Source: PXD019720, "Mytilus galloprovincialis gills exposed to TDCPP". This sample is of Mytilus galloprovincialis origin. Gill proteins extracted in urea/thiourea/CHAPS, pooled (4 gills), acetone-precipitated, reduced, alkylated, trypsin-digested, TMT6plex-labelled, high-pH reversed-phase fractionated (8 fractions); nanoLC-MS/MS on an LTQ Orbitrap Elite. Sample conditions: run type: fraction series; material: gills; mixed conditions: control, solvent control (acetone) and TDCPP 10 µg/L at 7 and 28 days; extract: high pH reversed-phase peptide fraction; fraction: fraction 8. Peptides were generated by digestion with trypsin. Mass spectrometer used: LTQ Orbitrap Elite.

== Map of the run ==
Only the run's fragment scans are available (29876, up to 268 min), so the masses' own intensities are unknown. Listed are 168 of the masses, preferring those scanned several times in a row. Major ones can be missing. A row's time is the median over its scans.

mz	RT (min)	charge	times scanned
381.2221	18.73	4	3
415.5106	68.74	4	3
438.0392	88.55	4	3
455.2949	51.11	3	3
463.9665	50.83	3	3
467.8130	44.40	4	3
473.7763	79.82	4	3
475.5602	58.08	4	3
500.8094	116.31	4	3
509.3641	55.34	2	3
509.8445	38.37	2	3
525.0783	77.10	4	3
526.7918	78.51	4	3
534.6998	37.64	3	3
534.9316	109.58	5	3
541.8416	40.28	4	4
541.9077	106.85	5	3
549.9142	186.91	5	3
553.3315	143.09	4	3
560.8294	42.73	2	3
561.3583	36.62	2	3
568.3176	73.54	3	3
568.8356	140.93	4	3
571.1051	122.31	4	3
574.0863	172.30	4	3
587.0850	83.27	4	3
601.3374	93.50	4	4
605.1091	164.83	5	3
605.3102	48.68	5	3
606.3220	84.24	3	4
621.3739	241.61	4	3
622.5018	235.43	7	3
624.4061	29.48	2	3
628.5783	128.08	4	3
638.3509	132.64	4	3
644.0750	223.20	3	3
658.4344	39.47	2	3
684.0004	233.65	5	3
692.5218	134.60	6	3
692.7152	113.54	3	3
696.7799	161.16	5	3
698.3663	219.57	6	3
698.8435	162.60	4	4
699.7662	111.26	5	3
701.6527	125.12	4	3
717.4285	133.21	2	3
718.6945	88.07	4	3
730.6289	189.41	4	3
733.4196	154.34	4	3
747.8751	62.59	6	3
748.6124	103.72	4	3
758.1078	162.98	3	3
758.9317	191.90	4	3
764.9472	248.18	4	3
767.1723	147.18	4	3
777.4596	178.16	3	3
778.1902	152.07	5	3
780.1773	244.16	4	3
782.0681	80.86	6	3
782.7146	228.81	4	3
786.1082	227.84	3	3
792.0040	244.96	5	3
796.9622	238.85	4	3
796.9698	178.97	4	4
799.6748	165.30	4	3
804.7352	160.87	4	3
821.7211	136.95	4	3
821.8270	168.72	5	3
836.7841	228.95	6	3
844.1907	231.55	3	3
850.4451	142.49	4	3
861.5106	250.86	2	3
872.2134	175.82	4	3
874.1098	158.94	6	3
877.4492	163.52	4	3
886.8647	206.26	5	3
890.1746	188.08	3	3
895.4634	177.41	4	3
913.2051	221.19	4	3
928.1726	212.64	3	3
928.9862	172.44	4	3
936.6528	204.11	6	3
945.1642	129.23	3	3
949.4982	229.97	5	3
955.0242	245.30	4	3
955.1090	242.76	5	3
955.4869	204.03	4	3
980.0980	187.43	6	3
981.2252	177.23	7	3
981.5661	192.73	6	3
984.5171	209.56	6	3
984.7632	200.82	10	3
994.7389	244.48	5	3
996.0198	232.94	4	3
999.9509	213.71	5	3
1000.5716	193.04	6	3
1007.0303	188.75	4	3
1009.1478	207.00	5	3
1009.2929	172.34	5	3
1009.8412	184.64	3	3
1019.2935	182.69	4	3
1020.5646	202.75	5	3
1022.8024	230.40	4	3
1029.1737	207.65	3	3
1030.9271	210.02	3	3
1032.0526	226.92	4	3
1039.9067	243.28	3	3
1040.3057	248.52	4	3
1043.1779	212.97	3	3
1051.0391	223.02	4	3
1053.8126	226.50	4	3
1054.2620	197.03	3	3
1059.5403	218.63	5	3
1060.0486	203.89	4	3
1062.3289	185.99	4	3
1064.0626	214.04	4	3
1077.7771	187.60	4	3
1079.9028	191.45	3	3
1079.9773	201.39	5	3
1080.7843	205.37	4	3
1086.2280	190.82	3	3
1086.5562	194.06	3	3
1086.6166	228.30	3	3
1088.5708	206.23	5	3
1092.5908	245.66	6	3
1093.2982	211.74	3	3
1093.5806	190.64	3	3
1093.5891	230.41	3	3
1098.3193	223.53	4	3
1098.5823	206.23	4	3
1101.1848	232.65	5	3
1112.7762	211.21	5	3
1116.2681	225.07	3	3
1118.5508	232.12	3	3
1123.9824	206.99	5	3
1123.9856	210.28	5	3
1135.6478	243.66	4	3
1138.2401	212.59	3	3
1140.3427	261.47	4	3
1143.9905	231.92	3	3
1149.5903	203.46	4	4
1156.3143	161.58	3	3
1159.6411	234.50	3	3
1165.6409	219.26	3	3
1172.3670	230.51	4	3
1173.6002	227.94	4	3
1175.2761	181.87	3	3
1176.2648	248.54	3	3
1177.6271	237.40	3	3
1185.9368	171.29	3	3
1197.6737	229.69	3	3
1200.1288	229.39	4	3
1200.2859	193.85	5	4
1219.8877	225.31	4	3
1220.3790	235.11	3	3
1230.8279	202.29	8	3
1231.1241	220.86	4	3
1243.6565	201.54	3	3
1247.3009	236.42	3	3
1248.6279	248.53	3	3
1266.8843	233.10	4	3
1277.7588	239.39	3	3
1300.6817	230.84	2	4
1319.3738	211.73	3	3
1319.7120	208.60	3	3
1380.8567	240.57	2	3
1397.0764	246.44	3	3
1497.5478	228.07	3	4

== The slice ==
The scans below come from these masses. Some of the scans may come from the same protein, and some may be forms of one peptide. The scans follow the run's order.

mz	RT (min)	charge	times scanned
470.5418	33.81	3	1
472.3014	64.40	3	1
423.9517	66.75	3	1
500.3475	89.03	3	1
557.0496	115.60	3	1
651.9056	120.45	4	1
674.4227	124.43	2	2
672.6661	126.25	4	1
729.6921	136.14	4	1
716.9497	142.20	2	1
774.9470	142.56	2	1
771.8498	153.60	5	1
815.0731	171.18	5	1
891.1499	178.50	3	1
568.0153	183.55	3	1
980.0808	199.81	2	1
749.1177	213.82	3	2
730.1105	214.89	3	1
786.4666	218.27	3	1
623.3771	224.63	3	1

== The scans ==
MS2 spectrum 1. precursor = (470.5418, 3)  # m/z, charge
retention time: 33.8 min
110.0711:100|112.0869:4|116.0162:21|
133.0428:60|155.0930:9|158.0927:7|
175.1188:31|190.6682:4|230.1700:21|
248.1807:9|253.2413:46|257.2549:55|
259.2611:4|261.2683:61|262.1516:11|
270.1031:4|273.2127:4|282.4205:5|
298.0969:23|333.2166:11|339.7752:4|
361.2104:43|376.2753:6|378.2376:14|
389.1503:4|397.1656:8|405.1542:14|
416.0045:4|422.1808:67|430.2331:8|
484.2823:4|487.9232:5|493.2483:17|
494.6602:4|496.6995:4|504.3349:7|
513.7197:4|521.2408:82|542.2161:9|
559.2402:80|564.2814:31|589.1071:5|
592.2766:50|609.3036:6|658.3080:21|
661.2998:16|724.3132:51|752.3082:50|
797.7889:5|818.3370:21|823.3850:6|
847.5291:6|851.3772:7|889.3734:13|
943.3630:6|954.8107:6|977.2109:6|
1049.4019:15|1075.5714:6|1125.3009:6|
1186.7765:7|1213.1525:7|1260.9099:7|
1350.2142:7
Rank 1: [+229.1629]-MC[+57.0215]AC[+57.0215]VHC[+57.0215]SR
Posterior probability: 99%
Fragment ions: 175.1188 -> y1, 262.1516 -> y2, 422.1808 -> y3, 559.2402 -> y4, 658.3080 -> y5, 818.3370 -> y6, 889.3734 -> y7, 1049.4019 -> y8, 361.2104 -> b1, 521.2408 -> b2, 592.2766 -> b3, 752.3082 -> b4, 851.3772 -> b5, 158.0927 -> y1-NH3, 405.1542 -> y3-NH3, 542.2161 -> y4-NH3, 333.2166 -> a1, 493.2483 -> a2, 564.2814 -> a3, 724.3132 -> a4, 823.3850 -> a5, 270.1031 -> internal-HC[+57.0215]-CO, 298.0969 -> internal-HC[+57.0215], 397.1656 -> internal-C[+57.0215]VH, 110.0711 -> H immonium, 112.0869 -> R-NH3 immonium, 133.0428 -> C(cam) immonium, 230.1700 -> cleaved tag

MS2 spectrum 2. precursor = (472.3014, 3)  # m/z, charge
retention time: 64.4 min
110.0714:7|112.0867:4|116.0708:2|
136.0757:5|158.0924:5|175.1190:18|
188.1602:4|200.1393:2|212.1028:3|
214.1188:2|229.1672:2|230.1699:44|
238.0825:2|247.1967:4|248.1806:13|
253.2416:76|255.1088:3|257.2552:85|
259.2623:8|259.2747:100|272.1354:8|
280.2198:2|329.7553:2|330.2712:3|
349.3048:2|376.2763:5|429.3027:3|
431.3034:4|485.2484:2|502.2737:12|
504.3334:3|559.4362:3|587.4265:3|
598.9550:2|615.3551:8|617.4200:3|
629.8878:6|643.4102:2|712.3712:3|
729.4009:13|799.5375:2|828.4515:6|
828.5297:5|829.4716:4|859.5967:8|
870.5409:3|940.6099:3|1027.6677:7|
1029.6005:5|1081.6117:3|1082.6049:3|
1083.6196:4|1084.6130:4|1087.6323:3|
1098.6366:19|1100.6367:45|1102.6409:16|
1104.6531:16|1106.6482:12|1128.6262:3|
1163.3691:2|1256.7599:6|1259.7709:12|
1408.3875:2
Rank 1: [+229.1629]-K[+229.1629]VNLGGVNR
Posterior probability: 90%
Fragment ions: 175.1190 -> y1, 502.2737 -> y5, 615.3551 -> y6, 729.4009 -> y7, 587.4265 -> b1, 1027.6677 -> b6, 158.0924 -> y1-NH3, 272.1354 -> y2-NH3, 485.2484 -> y5-NH3, 712.3712 -> y7-NH3, 559.4362 -> a1, 112.0867 -> R-NH3 immonium, 230.1699 -> cleaved tag

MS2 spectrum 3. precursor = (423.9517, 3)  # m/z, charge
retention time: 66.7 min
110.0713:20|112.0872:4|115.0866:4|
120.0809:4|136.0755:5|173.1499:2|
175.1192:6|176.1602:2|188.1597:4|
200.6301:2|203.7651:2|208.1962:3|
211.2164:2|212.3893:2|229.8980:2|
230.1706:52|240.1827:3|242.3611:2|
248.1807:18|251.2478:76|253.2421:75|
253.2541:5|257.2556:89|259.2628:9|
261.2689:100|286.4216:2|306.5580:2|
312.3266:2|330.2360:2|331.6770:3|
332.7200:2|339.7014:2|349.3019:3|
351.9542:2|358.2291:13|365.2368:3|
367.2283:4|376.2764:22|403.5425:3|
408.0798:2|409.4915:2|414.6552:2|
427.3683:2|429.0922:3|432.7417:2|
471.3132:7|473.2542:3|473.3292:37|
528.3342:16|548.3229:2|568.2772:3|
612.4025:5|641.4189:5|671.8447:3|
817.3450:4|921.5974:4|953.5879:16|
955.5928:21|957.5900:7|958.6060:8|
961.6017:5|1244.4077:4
Rank 1: [+229.1629]-QLGLRPK[+229.1629]
Posterior probability: 90%
Fragment ions: 376.2764 -> y1, 473.3292 -> y2, 358.2291 -> b1, 471.3132 -> b2, 528.3342 -> b3, 641.4189 -> b4, 612.4025 -> y3-NH3, 330.2360 -> a1, 112.0872 -> R-NH3 immonium, 230.1706 -> cleaved tag

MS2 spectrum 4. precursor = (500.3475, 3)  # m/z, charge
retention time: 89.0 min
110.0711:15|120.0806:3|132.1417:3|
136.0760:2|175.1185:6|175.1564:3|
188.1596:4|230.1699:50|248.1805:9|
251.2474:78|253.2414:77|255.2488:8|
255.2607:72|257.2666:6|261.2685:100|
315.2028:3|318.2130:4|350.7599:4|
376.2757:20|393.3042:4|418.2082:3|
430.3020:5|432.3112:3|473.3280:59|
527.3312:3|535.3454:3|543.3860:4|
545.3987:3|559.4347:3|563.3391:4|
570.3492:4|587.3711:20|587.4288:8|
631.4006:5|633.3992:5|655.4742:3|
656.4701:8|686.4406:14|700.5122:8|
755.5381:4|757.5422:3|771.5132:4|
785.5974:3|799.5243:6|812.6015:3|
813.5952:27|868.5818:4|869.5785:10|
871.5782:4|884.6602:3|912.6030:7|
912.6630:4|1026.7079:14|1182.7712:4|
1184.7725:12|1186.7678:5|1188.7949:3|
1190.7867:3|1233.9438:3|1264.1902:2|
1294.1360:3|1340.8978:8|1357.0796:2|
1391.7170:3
Rank 1: [+229.1629]-K[+229.1629]LLVNPK[+229.1629]
Posterior probability: 99%
Fragment ions: 376.2757 -> y1, 473.3280 -> y2, 587.3711 -> y3, 686.4406 -> y4, 799.5243 -> y5, 912.6030 -> y6, 587.4288 -> b1, 700.5122 -> b2, 350.7599 -> b2^2, 813.5952 -> b3, 912.6630 -> b4, 1026.7079 -> b5, 570.3492 -> y3-NH3, 559.4347 -> a1, 785.5974 -> a3, 230.1699 -> cleaved tag

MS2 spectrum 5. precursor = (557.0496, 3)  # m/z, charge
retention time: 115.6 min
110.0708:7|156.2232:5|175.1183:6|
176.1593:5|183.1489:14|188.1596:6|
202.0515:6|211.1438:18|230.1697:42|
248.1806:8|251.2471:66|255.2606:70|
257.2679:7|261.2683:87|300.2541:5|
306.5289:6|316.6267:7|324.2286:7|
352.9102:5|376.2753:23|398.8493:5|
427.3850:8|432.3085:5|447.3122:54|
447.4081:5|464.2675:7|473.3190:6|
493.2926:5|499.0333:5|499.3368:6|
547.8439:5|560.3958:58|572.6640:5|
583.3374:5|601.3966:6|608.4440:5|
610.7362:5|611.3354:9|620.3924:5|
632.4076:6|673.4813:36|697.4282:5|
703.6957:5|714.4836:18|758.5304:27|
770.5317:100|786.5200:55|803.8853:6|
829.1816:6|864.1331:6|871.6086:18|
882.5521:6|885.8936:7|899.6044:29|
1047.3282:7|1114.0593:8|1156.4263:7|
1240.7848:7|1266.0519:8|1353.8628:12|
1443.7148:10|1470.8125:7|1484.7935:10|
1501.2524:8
Rank 1: [+229.1629]-K[+229.1629]AGAIPLLAK[+229.1629]
Posterior probability: 99%
Fragment ions: 376.2753 -> y1, 447.3122 -> y2, 560.3958 -> y3, 673.4813 -> y4, 770.5317 -> y5, 786.5200 -> b4, 899.6044 -> b5, 758.5304 -> a4, 871.6086 -> a5, 324.2286 -> internal-IPL, 230.1697 -> cleaved tag

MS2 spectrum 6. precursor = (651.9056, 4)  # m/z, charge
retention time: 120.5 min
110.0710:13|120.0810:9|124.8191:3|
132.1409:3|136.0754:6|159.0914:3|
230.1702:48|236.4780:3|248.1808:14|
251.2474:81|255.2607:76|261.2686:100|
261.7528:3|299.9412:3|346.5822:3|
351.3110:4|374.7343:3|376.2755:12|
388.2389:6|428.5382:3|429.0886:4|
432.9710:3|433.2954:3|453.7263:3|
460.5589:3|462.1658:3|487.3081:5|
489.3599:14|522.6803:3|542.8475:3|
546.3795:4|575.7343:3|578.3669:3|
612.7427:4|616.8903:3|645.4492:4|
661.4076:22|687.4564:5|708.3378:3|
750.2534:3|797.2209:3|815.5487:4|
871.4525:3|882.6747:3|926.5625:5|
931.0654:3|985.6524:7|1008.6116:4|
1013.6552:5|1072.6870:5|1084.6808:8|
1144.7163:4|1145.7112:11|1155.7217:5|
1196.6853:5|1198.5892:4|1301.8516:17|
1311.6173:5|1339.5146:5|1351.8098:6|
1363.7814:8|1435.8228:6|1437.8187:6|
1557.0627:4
Rank 1: [+229.1629]-AK[+229.1629]ANGLAAVGQFK[+229.1629]GDIK[+229.1629]
Posterior probability: 90%
Fragment ions: 376.2755 -> y1, 489.3599 -> y2, 661.4076 -> y4, 1013.6552 -> b6, 1084.6808 -> b7, 542.8475 -> b7^2, 1155.7217 -> b8, 578.3669 -> b8^2, 985.6524 -> a6, 120.0810 -> F immonium, 230.1702 -> cleaved tag

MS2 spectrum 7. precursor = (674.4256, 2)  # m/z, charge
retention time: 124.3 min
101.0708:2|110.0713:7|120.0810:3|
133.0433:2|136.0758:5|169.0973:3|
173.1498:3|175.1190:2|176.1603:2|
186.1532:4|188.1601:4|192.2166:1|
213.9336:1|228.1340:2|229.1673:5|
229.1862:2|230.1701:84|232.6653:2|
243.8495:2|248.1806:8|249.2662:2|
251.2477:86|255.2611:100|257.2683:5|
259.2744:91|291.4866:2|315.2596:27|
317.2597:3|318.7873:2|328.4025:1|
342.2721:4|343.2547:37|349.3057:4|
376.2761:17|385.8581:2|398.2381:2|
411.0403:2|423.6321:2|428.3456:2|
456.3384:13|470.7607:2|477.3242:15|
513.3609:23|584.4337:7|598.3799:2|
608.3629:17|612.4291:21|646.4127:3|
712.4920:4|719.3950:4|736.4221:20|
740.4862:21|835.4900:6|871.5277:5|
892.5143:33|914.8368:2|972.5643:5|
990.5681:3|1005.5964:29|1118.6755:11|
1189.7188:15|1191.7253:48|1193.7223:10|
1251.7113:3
Rank 1: [+229.1629]-IIGVQMTK[+229.1629]
Posterior probability: 99%
Fragment ions: 376.2761 -> y1, 477.3242 -> y2, 608.3629 -> y3, 736.4221 -> y4, 835.4900 -> y5, 892.5143 -> y6, 1005.5964 -> y7, 343.2547 -> b1, 456.3384 -> b2, 513.3609 -> b3, 612.4291 -> b4, 740.4862 -> b5, 871.5277 -> b6, 719.3950 -> y4-NH3, 315.2596 -> a1, 428.3456 -> a2, 584.4337 -> a4, 712.4920 -> a5, 398.2381 -> internal-IGVQ, 101.0708 -> Q immonium, 230.1701 -> cleaved tag

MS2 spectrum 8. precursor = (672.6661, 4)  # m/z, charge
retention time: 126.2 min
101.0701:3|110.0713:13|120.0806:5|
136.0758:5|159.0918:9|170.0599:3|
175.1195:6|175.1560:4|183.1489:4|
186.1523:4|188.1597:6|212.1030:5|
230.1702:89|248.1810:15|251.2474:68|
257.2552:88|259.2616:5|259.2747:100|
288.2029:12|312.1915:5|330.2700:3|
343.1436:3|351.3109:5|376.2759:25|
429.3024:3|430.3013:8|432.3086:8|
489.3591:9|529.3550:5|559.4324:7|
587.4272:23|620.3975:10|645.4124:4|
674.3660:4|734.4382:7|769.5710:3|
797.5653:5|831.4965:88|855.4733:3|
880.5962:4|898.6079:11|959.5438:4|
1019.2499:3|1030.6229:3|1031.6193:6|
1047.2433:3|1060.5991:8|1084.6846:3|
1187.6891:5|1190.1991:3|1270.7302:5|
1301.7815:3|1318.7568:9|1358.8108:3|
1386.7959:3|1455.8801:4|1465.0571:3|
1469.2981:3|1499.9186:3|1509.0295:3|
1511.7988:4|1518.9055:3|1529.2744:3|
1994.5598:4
Rank 1: [+229.1629]-K[+229.1629]PLTWQSSLK[+229.1629]PNMIK[+229.1629]
Posterior probability: 99%
Fragment ions: 376.2759 -> y1, 489.3591 -> y2, 620.3975 -> y3, 734.4382 -> y4, 831.4965 -> y5, 587.4272 -> b1, 797.5653 -> b3, 898.6079 -> b4, 1084.6846 -> b5, 1386.7959 -> b8, 1499.9186 -> b9, 880.5962 -> b4-H2O, 559.4324 -> a1, 769.5710 -> a3, 1358.8108 -> a8, 312.1915 -> internal-PLT, 343.1436 -> internal-PNM, 645.4124 -> internal-SSLK[+229.1629], 101.0701 -> Q immonium, 159.0918 -> W immonium, 230.1702 -> cleaved tag

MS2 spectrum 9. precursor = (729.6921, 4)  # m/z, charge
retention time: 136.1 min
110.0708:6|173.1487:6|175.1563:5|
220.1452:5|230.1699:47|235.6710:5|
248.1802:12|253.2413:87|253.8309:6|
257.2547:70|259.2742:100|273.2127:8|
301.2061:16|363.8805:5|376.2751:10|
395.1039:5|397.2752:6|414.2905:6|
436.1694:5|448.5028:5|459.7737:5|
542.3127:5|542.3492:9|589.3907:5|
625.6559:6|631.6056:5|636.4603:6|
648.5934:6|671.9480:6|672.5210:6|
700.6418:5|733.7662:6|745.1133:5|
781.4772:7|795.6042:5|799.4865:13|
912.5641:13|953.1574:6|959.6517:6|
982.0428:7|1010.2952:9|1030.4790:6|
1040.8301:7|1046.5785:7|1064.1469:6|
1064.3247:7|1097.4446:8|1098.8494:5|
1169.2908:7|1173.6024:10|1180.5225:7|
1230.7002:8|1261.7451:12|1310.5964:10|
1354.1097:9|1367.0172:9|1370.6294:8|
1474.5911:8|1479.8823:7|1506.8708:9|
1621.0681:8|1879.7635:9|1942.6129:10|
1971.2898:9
Rank 1: [+229.1629]-ALQASVLK[+229.1629]AWQGK[+229.1629]DENIK[+229.1629]
Posterior probability: 85%
Fragment ions: 376.2751 -> y1, 1261.7451 -> y7, 301.2061 -> b1, 414.2905 -> b2, 542.3492 -> b3, 799.4865 -> b6, 912.5641 -> b7, 781.4772 -> b6-H2O, 273.2127 -> a1, 230.1699 -> cleaved tag

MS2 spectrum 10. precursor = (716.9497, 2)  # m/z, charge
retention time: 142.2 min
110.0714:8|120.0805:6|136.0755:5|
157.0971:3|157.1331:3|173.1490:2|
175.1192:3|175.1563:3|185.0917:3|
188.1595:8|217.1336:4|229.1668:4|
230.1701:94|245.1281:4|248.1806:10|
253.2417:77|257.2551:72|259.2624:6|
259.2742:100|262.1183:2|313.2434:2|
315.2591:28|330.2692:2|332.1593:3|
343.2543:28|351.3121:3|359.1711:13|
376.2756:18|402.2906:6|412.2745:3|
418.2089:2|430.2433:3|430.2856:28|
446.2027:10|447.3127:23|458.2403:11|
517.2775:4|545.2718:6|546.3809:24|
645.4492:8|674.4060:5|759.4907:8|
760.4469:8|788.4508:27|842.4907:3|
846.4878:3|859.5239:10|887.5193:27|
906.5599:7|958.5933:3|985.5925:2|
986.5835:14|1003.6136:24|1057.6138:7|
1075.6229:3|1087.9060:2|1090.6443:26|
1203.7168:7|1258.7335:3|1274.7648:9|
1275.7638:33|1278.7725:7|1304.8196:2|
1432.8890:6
Rank 1: [+229.1629]-ISPFNVVAK[+229.1629]
Posterior probability: 99%
Fragment ions: 376.2756 -> y1, 447.3127 -> y2, 546.3809 -> y3, 645.4492 -> y4, 759.4907 -> y5, 906.5599 -> y6, 1003.6136 -> y7, 1090.6443 -> y8, 343.2543 -> b1, 430.2856 -> b2, 674.4060 -> b4, 788.4508 -> b5, 887.5193 -> b6, 986.5835 -> b7, 1057.6138 -> b8, 412.2745 -> b2-H2O, 315.2591 -> a1, 402.2906 -> a2, 859.5239 -> a6, 958.5933 -> a7, 1432.8890 -> precursor, 332.1593 -> internal-SPF, 359.1711 -> internal-PFN, 446.2027 -> internal-SPFN, 458.2403 -> internal-PFNV, 120.0805 -> F immonium, 230.1701 -> cleaved tag

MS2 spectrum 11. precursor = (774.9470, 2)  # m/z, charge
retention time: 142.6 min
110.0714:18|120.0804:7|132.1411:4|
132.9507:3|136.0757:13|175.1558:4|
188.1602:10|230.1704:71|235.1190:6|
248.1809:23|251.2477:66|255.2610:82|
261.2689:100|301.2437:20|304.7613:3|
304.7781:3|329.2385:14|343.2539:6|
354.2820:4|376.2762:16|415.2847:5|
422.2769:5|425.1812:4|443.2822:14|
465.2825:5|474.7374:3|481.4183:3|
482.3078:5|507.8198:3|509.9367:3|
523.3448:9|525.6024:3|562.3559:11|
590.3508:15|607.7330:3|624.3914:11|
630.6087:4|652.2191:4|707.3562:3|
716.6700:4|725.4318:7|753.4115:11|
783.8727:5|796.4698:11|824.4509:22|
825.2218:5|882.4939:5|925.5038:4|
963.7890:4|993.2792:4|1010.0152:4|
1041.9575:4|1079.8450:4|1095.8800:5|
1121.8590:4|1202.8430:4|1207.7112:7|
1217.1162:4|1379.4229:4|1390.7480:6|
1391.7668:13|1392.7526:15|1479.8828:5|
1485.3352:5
Rank 1: [+229.1629]-VNFYATTFK[+229.1629]
Posterior probability: 99%
Fragment ions: 376.2762 -> y1, 523.3448 -> y2, 624.3914 -> y3, 796.4698 -> y5, 329.2385 -> b1, 443.2822 -> b2, 590.3508 -> b3, 753.4115 -> b4, 824.4509 -> b5, 925.5038 -> b6, 301.2437 -> a1, 415.2847 -> a2, 562.3559 -> a3, 425.1812 -> internal-NFY, 120.0804 -> F immonium, 136.0757 -> Y immonium, 230.1704 -> cleaved tag

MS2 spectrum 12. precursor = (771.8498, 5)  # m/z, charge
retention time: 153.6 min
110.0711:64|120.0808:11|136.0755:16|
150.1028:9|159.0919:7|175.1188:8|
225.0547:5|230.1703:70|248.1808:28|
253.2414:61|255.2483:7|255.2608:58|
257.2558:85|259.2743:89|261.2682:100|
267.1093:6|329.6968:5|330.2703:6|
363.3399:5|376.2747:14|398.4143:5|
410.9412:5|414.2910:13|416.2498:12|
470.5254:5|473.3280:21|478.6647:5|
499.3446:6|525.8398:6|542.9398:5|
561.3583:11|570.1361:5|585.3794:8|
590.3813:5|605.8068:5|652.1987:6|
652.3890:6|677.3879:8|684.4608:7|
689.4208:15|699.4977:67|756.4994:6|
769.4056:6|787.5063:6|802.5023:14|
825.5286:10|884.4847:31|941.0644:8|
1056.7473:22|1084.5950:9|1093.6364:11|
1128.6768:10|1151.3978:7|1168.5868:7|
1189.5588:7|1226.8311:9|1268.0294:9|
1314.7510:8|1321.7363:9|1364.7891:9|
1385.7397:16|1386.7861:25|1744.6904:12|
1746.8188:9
Rank 1: [+229.1629]-ALFQLSK[+229.1629]NPENC[+57.0215]ITMHEAGVVK[+229.1629]PLIK[+229.1629] via the M+1 peak
Posterior probability: 85%
Fragment ions: 376.2747 -> y1, 699.4977 -> y4, 1056.7473 -> y5, 756.4994 -> y10^2, 941.0644 -> y13^2, 414.2910 -> b2, 561.3583 -> b3, 689.4208 -> b4, 802.5023 -> b5, 110.0711 -> H immonium, 120.0808 -> F immonium, 230.1703 -> cleaved tag

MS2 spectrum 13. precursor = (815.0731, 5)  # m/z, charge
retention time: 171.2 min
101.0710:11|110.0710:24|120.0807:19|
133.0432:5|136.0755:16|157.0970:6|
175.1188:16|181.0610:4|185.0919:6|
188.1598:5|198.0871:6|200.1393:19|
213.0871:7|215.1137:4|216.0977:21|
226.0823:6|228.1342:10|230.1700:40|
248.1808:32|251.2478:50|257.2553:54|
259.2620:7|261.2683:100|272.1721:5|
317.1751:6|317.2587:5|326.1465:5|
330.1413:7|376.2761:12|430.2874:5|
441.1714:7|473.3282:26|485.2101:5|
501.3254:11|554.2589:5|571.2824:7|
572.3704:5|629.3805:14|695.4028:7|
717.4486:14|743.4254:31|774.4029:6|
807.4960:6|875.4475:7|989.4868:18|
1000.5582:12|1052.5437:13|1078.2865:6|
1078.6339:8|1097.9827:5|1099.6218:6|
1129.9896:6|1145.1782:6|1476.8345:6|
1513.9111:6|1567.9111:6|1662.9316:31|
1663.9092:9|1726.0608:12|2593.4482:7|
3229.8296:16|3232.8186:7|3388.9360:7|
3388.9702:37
Rank 1: [+229.1629]-SLAQNISGVIMFHETFYQK[+229.1629]NK[+229.1629]AGVPFPK[+229.1629] via the M+3 peak
Posterior probability: 85%
Fragment ions: 376.2761 -> y1, 473.3282 -> y2, 717.4486 -> y4, 430.2874 -> b2, 501.3254 -> b3, 629.3805 -> b4, 743.4254 -> b5, 1000.5582 -> b8, 1099.6218 -> b9, 1476.8345 -> y19-NH3^2, 228.1342 -> internal-AGV, 101.0710 -> Q immonium, 110.0710 -> H immonium, 120.0807 -> F immonium, 136.0755 -> Y immonium, 230.1700 -> cleaved tag

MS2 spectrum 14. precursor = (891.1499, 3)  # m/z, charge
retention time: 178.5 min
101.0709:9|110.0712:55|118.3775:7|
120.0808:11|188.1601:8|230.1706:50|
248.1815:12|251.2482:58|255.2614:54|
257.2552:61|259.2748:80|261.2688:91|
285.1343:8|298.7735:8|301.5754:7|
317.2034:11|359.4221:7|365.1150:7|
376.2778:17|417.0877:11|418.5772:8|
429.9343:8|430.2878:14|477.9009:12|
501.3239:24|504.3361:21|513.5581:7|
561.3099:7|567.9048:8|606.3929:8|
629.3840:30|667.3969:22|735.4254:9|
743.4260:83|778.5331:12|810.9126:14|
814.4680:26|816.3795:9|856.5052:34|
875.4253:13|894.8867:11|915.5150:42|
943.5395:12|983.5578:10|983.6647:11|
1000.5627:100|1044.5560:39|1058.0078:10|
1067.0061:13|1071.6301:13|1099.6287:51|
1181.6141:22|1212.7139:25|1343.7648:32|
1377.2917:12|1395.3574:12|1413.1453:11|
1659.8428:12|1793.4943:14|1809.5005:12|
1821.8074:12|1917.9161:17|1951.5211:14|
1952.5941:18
Rank 1: [+229.1629]-SLAQNISGVIMFHETFYQK[+229.1629]
Posterior probability: 99%
Fragment ions: 376.2778 -> y1, 504.3361 -> y2, 667.3969 -> y3, 814.4680 -> y4, 915.5150 -> y5, 1044.5560 -> y6, 1181.6141 -> y7, 317.2034 -> b1, 430.2878 -> b2, 501.3239 -> b3, 629.3840 -> b4, 743.4260 -> b5, 856.5052 -> b6, 943.5395 -> b7, 1000.5627 -> b8, 1099.6287 -> b9, 1212.7139 -> b10, 1343.7648 -> b11, 1071.6301 -> a9, 285.1343 -> internal-FH, 101.0709 -> Q immonium, 110.0712 -> H immonium, 120.0808 -> F immonium, 230.1706 -> cleaved tag

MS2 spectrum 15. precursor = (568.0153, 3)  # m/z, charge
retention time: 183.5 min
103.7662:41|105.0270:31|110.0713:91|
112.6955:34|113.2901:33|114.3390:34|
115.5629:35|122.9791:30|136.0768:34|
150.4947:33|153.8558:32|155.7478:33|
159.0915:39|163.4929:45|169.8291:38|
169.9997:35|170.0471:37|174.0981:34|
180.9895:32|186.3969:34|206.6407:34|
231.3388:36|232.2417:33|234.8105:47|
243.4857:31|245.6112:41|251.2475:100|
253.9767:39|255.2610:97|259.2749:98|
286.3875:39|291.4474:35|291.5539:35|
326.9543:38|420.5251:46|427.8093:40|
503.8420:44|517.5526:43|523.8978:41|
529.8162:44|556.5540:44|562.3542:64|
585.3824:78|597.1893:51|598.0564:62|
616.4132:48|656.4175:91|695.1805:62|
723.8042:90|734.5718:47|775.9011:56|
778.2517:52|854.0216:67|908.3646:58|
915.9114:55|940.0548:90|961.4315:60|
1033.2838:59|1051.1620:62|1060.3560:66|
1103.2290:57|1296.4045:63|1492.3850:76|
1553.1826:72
Rank 1: [+229.1629]-ELLAAATGAIWK[+229.1629]
Posterior probability: 90%
Fragment ions: 562.3542 -> y2, 585.3824 -> b3, 656.4175 -> b4, 159.0915 -> W immonium

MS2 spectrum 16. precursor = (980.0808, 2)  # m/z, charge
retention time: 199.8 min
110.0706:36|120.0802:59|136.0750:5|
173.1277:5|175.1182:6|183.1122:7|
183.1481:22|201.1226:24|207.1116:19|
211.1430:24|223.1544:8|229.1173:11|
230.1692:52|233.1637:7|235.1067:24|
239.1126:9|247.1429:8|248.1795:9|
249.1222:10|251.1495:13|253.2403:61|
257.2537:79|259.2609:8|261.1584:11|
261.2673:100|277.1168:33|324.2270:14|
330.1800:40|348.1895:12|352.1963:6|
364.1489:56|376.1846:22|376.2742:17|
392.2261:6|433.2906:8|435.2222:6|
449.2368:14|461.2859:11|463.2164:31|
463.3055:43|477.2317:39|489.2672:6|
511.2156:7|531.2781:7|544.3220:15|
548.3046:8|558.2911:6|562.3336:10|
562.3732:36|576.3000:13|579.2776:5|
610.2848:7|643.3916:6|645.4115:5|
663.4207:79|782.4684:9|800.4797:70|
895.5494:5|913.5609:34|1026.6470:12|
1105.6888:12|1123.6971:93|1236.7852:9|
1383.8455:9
Rank 1: ISFEVFLPILHTVSK[+229.1629]
Posterior probability: 99%
Fragment ions: 376.2742 -> y1, 463.3055 -> y2, 562.3732 -> y3, 663.4207 -> y4, 800.4797 -> y5, 913.5609 -> y6, 1026.6470 -> y7, 1123.6971 -> y8, 1236.7852 -> y9, 1383.8455 -> y10, 201.1226 -> b2, 348.1895 -> b3, 477.2317 -> b4, 576.3000 -> b5, 645.4115 -> y4-H2O, 782.4684 -> y5-H2O, 895.5494 -> y6-H2O, 1105.6888 -> y8-H2O, 183.1122 -> b2-H2O, 330.1800 -> b3-H2O, 558.2911 -> b5-H2O, 173.1277 -> a2, 449.2368 -> a4, 548.3046 -> a5, 183.1481 -> internal-LP-CO, 207.1116 -> internal-SF-CO, 211.1430 -> internal-LP, 223.1544 -> internal-LH-CO, 229.1173 -> internal-EV, 233.1637 -> internal-FL-CO, 235.1067 -> internal-SF, 239.1126 -> internal-HT, 247.1429 -> internal-VF, 249.1222 -> internal-FE-CO, 251.1495 -> internal-LH, 261.1584 -> internal-FL, 277.1168 -> internal-FE, 324.2270 -> internal-LPI, 352.1963 -> internal-LHT, 364.1489 -> internal-SFE, 376.1846 -> internal-FEV, 461.2859 -> internal-PILH, 463.2164 -> internal-SFEV, 489.2672 -> internal-EVFL, 562.3336 -> internal-PILHT, 110.0706 -> H immonium, 120.0802 -> F immonium, 230.1692 -> cleaved tag

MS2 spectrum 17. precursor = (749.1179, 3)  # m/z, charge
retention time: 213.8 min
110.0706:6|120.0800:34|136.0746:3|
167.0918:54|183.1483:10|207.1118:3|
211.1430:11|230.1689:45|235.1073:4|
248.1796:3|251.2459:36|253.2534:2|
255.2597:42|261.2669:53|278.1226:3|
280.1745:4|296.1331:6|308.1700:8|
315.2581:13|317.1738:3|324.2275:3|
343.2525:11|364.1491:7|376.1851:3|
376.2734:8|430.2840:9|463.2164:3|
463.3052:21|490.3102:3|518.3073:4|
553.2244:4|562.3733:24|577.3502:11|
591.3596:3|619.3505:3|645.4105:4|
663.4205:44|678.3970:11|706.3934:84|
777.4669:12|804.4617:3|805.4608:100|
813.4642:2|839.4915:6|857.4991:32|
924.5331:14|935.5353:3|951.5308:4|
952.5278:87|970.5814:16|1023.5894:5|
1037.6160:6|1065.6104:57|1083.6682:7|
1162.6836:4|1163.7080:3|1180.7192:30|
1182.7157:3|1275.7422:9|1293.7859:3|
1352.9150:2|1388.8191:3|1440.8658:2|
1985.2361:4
Against scan 16, this peptide measures about 286.18 Da heavier. Recurring here: that scan's y1, y2, y3 and y4.
Rank 1: [+229.1629]-ISFEVFLPILH[+57.0215]TVSK[+229.1629]
Posterior probability: 90%
Fragment ions: 376.2734 -> y1, 463.3052 -> y2, 562.3733 -> y3, 663.4205 -> y4, 857.4991 -> y5, 970.5814 -> y6, 1083.6682 -> y7, 1180.7192 -> y8, 1440.8658 -> y10, 343.2525 -> b1, 430.2840 -> b2, 577.3502 -> b3, 706.3934 -> b4, 805.4608 -> b5, 952.5278 -> b6, 1065.6104 -> b7, 1275.7422 -> b9, 1388.8191 -> b10, 935.5353 -> b14^2, 645.4105 -> y4-H2O, 839.4915 -> y5-H2O, 315.2581 -> a1, 678.3970 -> a4, 777.4669 -> a5, 924.5331 -> a6, 1037.6160 -> a7, 183.1483 -> internal-LP-CO, 207.1118 -> internal-SF-CO, 211.1430 -> internal-LP, 235.1073 -> internal-SF, 278.1226 -> internal-H[+57.0215]T-H2O, 280.1745 -> internal-LH[+57.0215]-CO, 296.1331 -> internal-H[+57.0215]T, 308.1700 -> internal-LH[+57.0215], 324.2275 -> internal-LPI, 364.1491 -> internal-SFE, 376.1851 -> internal-FEV, 463.2164 -> internal-SFEV, 518.3073 -> internal-PILH[+57.0215], 619.3505 -> internal-PILH[+57.0215]T, 110.0706 -> H immonium, 120.0800 -> F immonium, 230.1689 -> cleaved tag

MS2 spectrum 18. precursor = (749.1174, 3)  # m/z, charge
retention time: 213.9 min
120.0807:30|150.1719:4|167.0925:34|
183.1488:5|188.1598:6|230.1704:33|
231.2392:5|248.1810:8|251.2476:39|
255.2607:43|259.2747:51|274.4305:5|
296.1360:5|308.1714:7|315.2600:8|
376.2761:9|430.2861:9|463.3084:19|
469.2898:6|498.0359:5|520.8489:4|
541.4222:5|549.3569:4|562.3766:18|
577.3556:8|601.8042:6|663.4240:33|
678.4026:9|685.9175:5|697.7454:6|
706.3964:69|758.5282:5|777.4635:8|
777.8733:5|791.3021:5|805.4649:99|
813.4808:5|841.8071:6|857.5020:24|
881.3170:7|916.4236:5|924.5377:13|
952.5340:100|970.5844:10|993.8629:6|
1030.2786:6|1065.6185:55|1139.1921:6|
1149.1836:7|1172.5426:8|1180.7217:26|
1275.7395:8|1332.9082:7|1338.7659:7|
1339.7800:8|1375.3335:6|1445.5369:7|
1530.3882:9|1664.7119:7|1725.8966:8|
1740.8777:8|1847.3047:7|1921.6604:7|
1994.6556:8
The same precursor as scan 17 and at about the same time. The peaks in common include scan 17's b7, y1, y2, y3, y4, y5, y6 and y8.
Rank 1: [+229.1629]-ISFEVFLPILH[+57.0215]TVSK[+229.1629]
Posterior probability: 90%
Fragment ions: 376.2761 -> y1, 463.3084 -> y2, 562.3766 -> y3, 663.4240 -> y4, 857.5020 -> y5, 970.5844 -> y6, 1180.7217 -> y8, 430.2861 -> b2, 577.3556 -> b3, 706.3964 -> b4, 805.4649 -> b5, 952.5340 -> b6, 1065.6185 -> b7, 315.2600 -> a1, 549.3569 -> a3, 678.4026 -> a4, 924.5377 -> a6, 296.1360 -> internal-H[+57.0215]T, 308.1714 -> internal-LH[+57.0215], 120.0807 -> F immonium, 230.1704 -> cleaved tag

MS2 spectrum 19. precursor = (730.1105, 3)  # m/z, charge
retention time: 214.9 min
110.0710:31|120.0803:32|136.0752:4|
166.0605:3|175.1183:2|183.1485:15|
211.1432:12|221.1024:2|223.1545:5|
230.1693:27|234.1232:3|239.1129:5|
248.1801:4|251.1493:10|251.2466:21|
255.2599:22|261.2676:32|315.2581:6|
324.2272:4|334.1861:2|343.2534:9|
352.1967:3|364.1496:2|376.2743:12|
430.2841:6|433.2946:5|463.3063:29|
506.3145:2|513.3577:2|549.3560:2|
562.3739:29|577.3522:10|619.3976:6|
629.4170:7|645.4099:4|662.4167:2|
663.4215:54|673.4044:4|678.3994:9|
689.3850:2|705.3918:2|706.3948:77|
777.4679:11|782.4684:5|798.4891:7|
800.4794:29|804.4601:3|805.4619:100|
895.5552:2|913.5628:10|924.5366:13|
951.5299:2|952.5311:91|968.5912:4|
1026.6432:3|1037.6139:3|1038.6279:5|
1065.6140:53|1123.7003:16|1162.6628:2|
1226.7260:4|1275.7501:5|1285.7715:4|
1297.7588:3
Compared with scan 18, the neutral mass is about 57.02 Da lighter. The peaks in common include that scan's b4, b5, b6, b7, y1, y2, y3 and y4. Shifted by that mass: that scan's y5 to 800.4794, y6 to 913.5628, y8 to 1123.7003.
Rank 1: [+229.1629]-ISFEVFLPILHTVSK[+229.1629]
Posterior probability: 99%
Fragment ions: 376.2743 -> y1, 463.3063 -> y2, 562.3739 -> y3, 663.4215 -> y4, 800.4794 -> y5, 913.5628 -> y6, 1026.6432 -> y7, 1123.7003 -> y8, 343.2534 -> b1, 430.2841 -> b2, 577.3522 -> b3, 706.3948 -> b4, 805.4619 -> b5, 952.5311 -> b6, 1065.6140 -> b7, 1162.6628 -> b8, 1275.7501 -> b9, 223.1545 -> y2-H2O^2, 645.4099 -> y4-H2O, 782.4684 -> y5-H2O, 895.5552 -> y6-H2O, 315.2581 -> a1, 549.3560 -> a3, 678.3994 -> a4, 777.4679 -> a5, 924.5366 -> a6, 1037.6139 -> a7, 183.1485 -> internal-LP-CO, 211.1432 -> internal-LP, 221.1024 -> internal-HT-H2O, 239.1129 -> internal-HT, 251.1493 -> internal-LH, 324.2272 -> internal-LPI, 334.1861 -> internal-LHT-H2O, 352.1967 -> internal-LHT, 364.1496 -> internal-SFE, 110.0710 -> H immonium, 120.0803 -> F immonium, 230.1693 -> cleaved tag

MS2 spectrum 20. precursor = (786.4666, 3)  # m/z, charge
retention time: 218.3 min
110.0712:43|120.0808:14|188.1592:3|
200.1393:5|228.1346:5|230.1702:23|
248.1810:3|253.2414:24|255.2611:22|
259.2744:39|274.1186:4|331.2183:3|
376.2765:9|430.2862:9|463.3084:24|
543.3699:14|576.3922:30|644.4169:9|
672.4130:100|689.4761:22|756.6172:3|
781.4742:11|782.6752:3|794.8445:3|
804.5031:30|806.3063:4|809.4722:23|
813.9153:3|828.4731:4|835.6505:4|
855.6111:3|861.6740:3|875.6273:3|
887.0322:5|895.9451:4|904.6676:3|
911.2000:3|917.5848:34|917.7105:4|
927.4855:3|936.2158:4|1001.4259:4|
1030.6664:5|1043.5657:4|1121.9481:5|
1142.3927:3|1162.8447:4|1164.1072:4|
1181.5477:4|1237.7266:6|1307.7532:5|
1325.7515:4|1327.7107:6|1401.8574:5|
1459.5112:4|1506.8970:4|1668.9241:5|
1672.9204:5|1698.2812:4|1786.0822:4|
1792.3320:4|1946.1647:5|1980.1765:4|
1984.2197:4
Rank 1: [+229.1629]-TVLEHFSGLNILDILSK[+229.1629]
Posterior probability: 99%
Fragment ions: 376.2765 -> y1, 463.3084 -> y2, 576.3922 -> y3, 689.4761 -> y4, 804.5031 -> y5, 917.5848 -> y6, 1030.6664 -> y7, 1401.8574 -> y11, 331.2183 -> b1, 430.2862 -> b2, 543.3699 -> b3, 672.4130 -> b4, 809.4722 -> b5, 1043.5657 -> b7, 1327.7107 -> b10, 1668.9241 -> b13, 644.4169 -> a4, 781.4742 -> a5, 200.1393 -> internal-LN-CO, 228.1346 -> internal-LN, 110.0712 -> H immonium, 120.0808 -> F immonium, 230.1702 -> cleaved tag

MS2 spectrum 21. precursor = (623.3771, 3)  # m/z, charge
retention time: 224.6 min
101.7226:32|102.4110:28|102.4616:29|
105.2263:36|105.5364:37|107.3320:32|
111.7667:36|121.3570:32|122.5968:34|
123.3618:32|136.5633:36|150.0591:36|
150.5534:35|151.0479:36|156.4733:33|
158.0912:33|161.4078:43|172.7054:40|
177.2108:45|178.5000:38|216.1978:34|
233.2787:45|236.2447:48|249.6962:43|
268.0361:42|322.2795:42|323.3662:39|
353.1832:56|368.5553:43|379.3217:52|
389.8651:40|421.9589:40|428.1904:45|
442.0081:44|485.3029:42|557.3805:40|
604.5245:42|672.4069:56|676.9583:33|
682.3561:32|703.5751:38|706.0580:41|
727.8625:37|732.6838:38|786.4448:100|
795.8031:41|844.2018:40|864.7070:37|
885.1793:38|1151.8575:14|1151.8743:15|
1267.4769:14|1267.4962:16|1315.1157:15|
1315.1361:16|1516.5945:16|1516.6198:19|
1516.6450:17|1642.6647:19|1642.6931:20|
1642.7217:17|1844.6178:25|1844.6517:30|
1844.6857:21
Rank 1: [+229.1629]-LTIDNLQAILQQIR
Posterior probability: 90%
Fragment ions: 485.3029 -> y8^2, 557.3805 -> b3, 672.4069 -> b4, 786.4448 -> b5, 158.0912 -> y1-NH3

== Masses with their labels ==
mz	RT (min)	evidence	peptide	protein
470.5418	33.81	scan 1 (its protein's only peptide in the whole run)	[+229.1629]-MC[+57.0215]AC[+57.0215]VHC[+57.0215]SR	Myticin-A (P82103) (rests on one peptide)
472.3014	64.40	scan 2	[+229.1629]-K[+229.1629]VNLGGVNR	Heat shock 70 kDa protein (A0A8B6ET28)
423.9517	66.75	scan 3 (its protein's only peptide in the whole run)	[+229.1629]-QLGLRPK[+229.1629]	Carboxypeptidase Q (A0A8B6G952) (rests on one peptide)
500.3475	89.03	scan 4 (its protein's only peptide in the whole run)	[+229.1629]-K[+229.1629]LLVNPK[+229.1629]	Doublecortin domain-containing protein (A0A8B6D2P4) (rests on one peptide)
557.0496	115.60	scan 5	[+229.1629]-K[+229.1629]AGAIPLLAK[+229.1629]	U-box domain-containing protein (A0A8B6HT28)
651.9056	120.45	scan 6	[+229.1629]-AK[+229.1629]ANGLAAVGQFK[+229.1629]GDIK[+229.1629]	Fructose-bisphosphate aldolase (A0A8B6BVI8)
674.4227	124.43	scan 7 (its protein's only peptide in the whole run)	[+229.1629]-IIGVQMTK[+229.1629]	EF-hand domain-containing protein (A0A8B6CRE6) (rests on one peptide)
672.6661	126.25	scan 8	[+229.1629]-K[+229.1629]PLTWQSSLK[+229.1629]PNMIK[+229.1629]	U-box domain-containing protein (A0A8B6HT28)
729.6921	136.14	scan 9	[+229.1629]-ALQASVLK[+229.1629]AWQGK[+229.1629]DENIK[+229.1629]	Fructose-bisphosphate aldolase (A0A8B6BVI8)
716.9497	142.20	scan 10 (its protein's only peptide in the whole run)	[+229.1629]-ISPFNVVAK[+229.1629]	Gasdermin pore forming domain-containing protein (A0A8B6CLD1) (rests on one peptide)
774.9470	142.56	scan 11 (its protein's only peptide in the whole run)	[+229.1629]-VNFYATTFK[+229.1629]	Amphiphysin (A0A8B6E4C0) (rests on one peptide)
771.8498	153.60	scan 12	[+229.1629]-ALFQLSK[+229.1629]NPENC[+57.0215]ITMHEAGVVK[+229.1629]PLIK[+229.1629] via the M+1 peak	U-box domain-containing protein (A0A8B6HT28)
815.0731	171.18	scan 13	[+229.1629]-SLAQNISGVIMFHETFYQK[+229.1629]NK[+229.1629]AGVPFPK[+229.1629] via the M+3 peak	Fructose-bisphosphate aldolase (A0A8B6BVI8)
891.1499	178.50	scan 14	[+229.1629]-SLAQNISGVIMFHETFYQK[+229.1629]	Fructose-bisphosphate aldolase (A0A8B6BVI8)
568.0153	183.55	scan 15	[+229.1629]-ELLAAATGAIWK[+229.1629]	U-box domain-containing protein (A0A8B6HT28)
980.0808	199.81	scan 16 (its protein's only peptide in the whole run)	ISFEVFLPILHTVSK[+229.1629]	Sulfhydryl light chain (A0A8B6FY03) (rests on one peptide)
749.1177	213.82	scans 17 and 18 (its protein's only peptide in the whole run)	[+229.1629]-ISFEVFLPILH[+57.0215]TVSK[+229.1629]	Sulfhydryl light chain (A0A8B6FY03) (rests on one peptide)
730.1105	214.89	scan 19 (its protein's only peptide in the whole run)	[+229.1629]-ISFEVFLPILHTVSK[+229.1629]	Sulfhydryl light chain (A0A8B6FY03) (rests on one peptide)
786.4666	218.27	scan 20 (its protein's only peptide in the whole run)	[+229.1629]-TVLEHFSGLNILDILSK[+229.1629]	Fibrinogen C-terminal domain-containing protein (A0A8B6G6L1) (rests on one peptide)
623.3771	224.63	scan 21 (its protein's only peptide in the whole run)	[+229.1629]-LTIDNLQAILQQIR	Peroxisomal biogenesis factor 3 (A0A8B6DPY0) (rests on one peptide)

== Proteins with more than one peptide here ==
- Scans 5, 8, 12 and 15: 4 peptides of U-box domain-containing protein (MGAL_10B000890, A0A8B6HT28). These scans cover residues 56-70, 651-660, 751-762 and 1007-1032 of its 1065 residues.
- Scans 6, 9, 13 and 14: 4 peptides of Fructose-bisphosphate aldolase (MGAL_10B028849, A0A8B6BVI8). These scans cover residues 71-98, 307-324 and 334-350 of its 365 residues.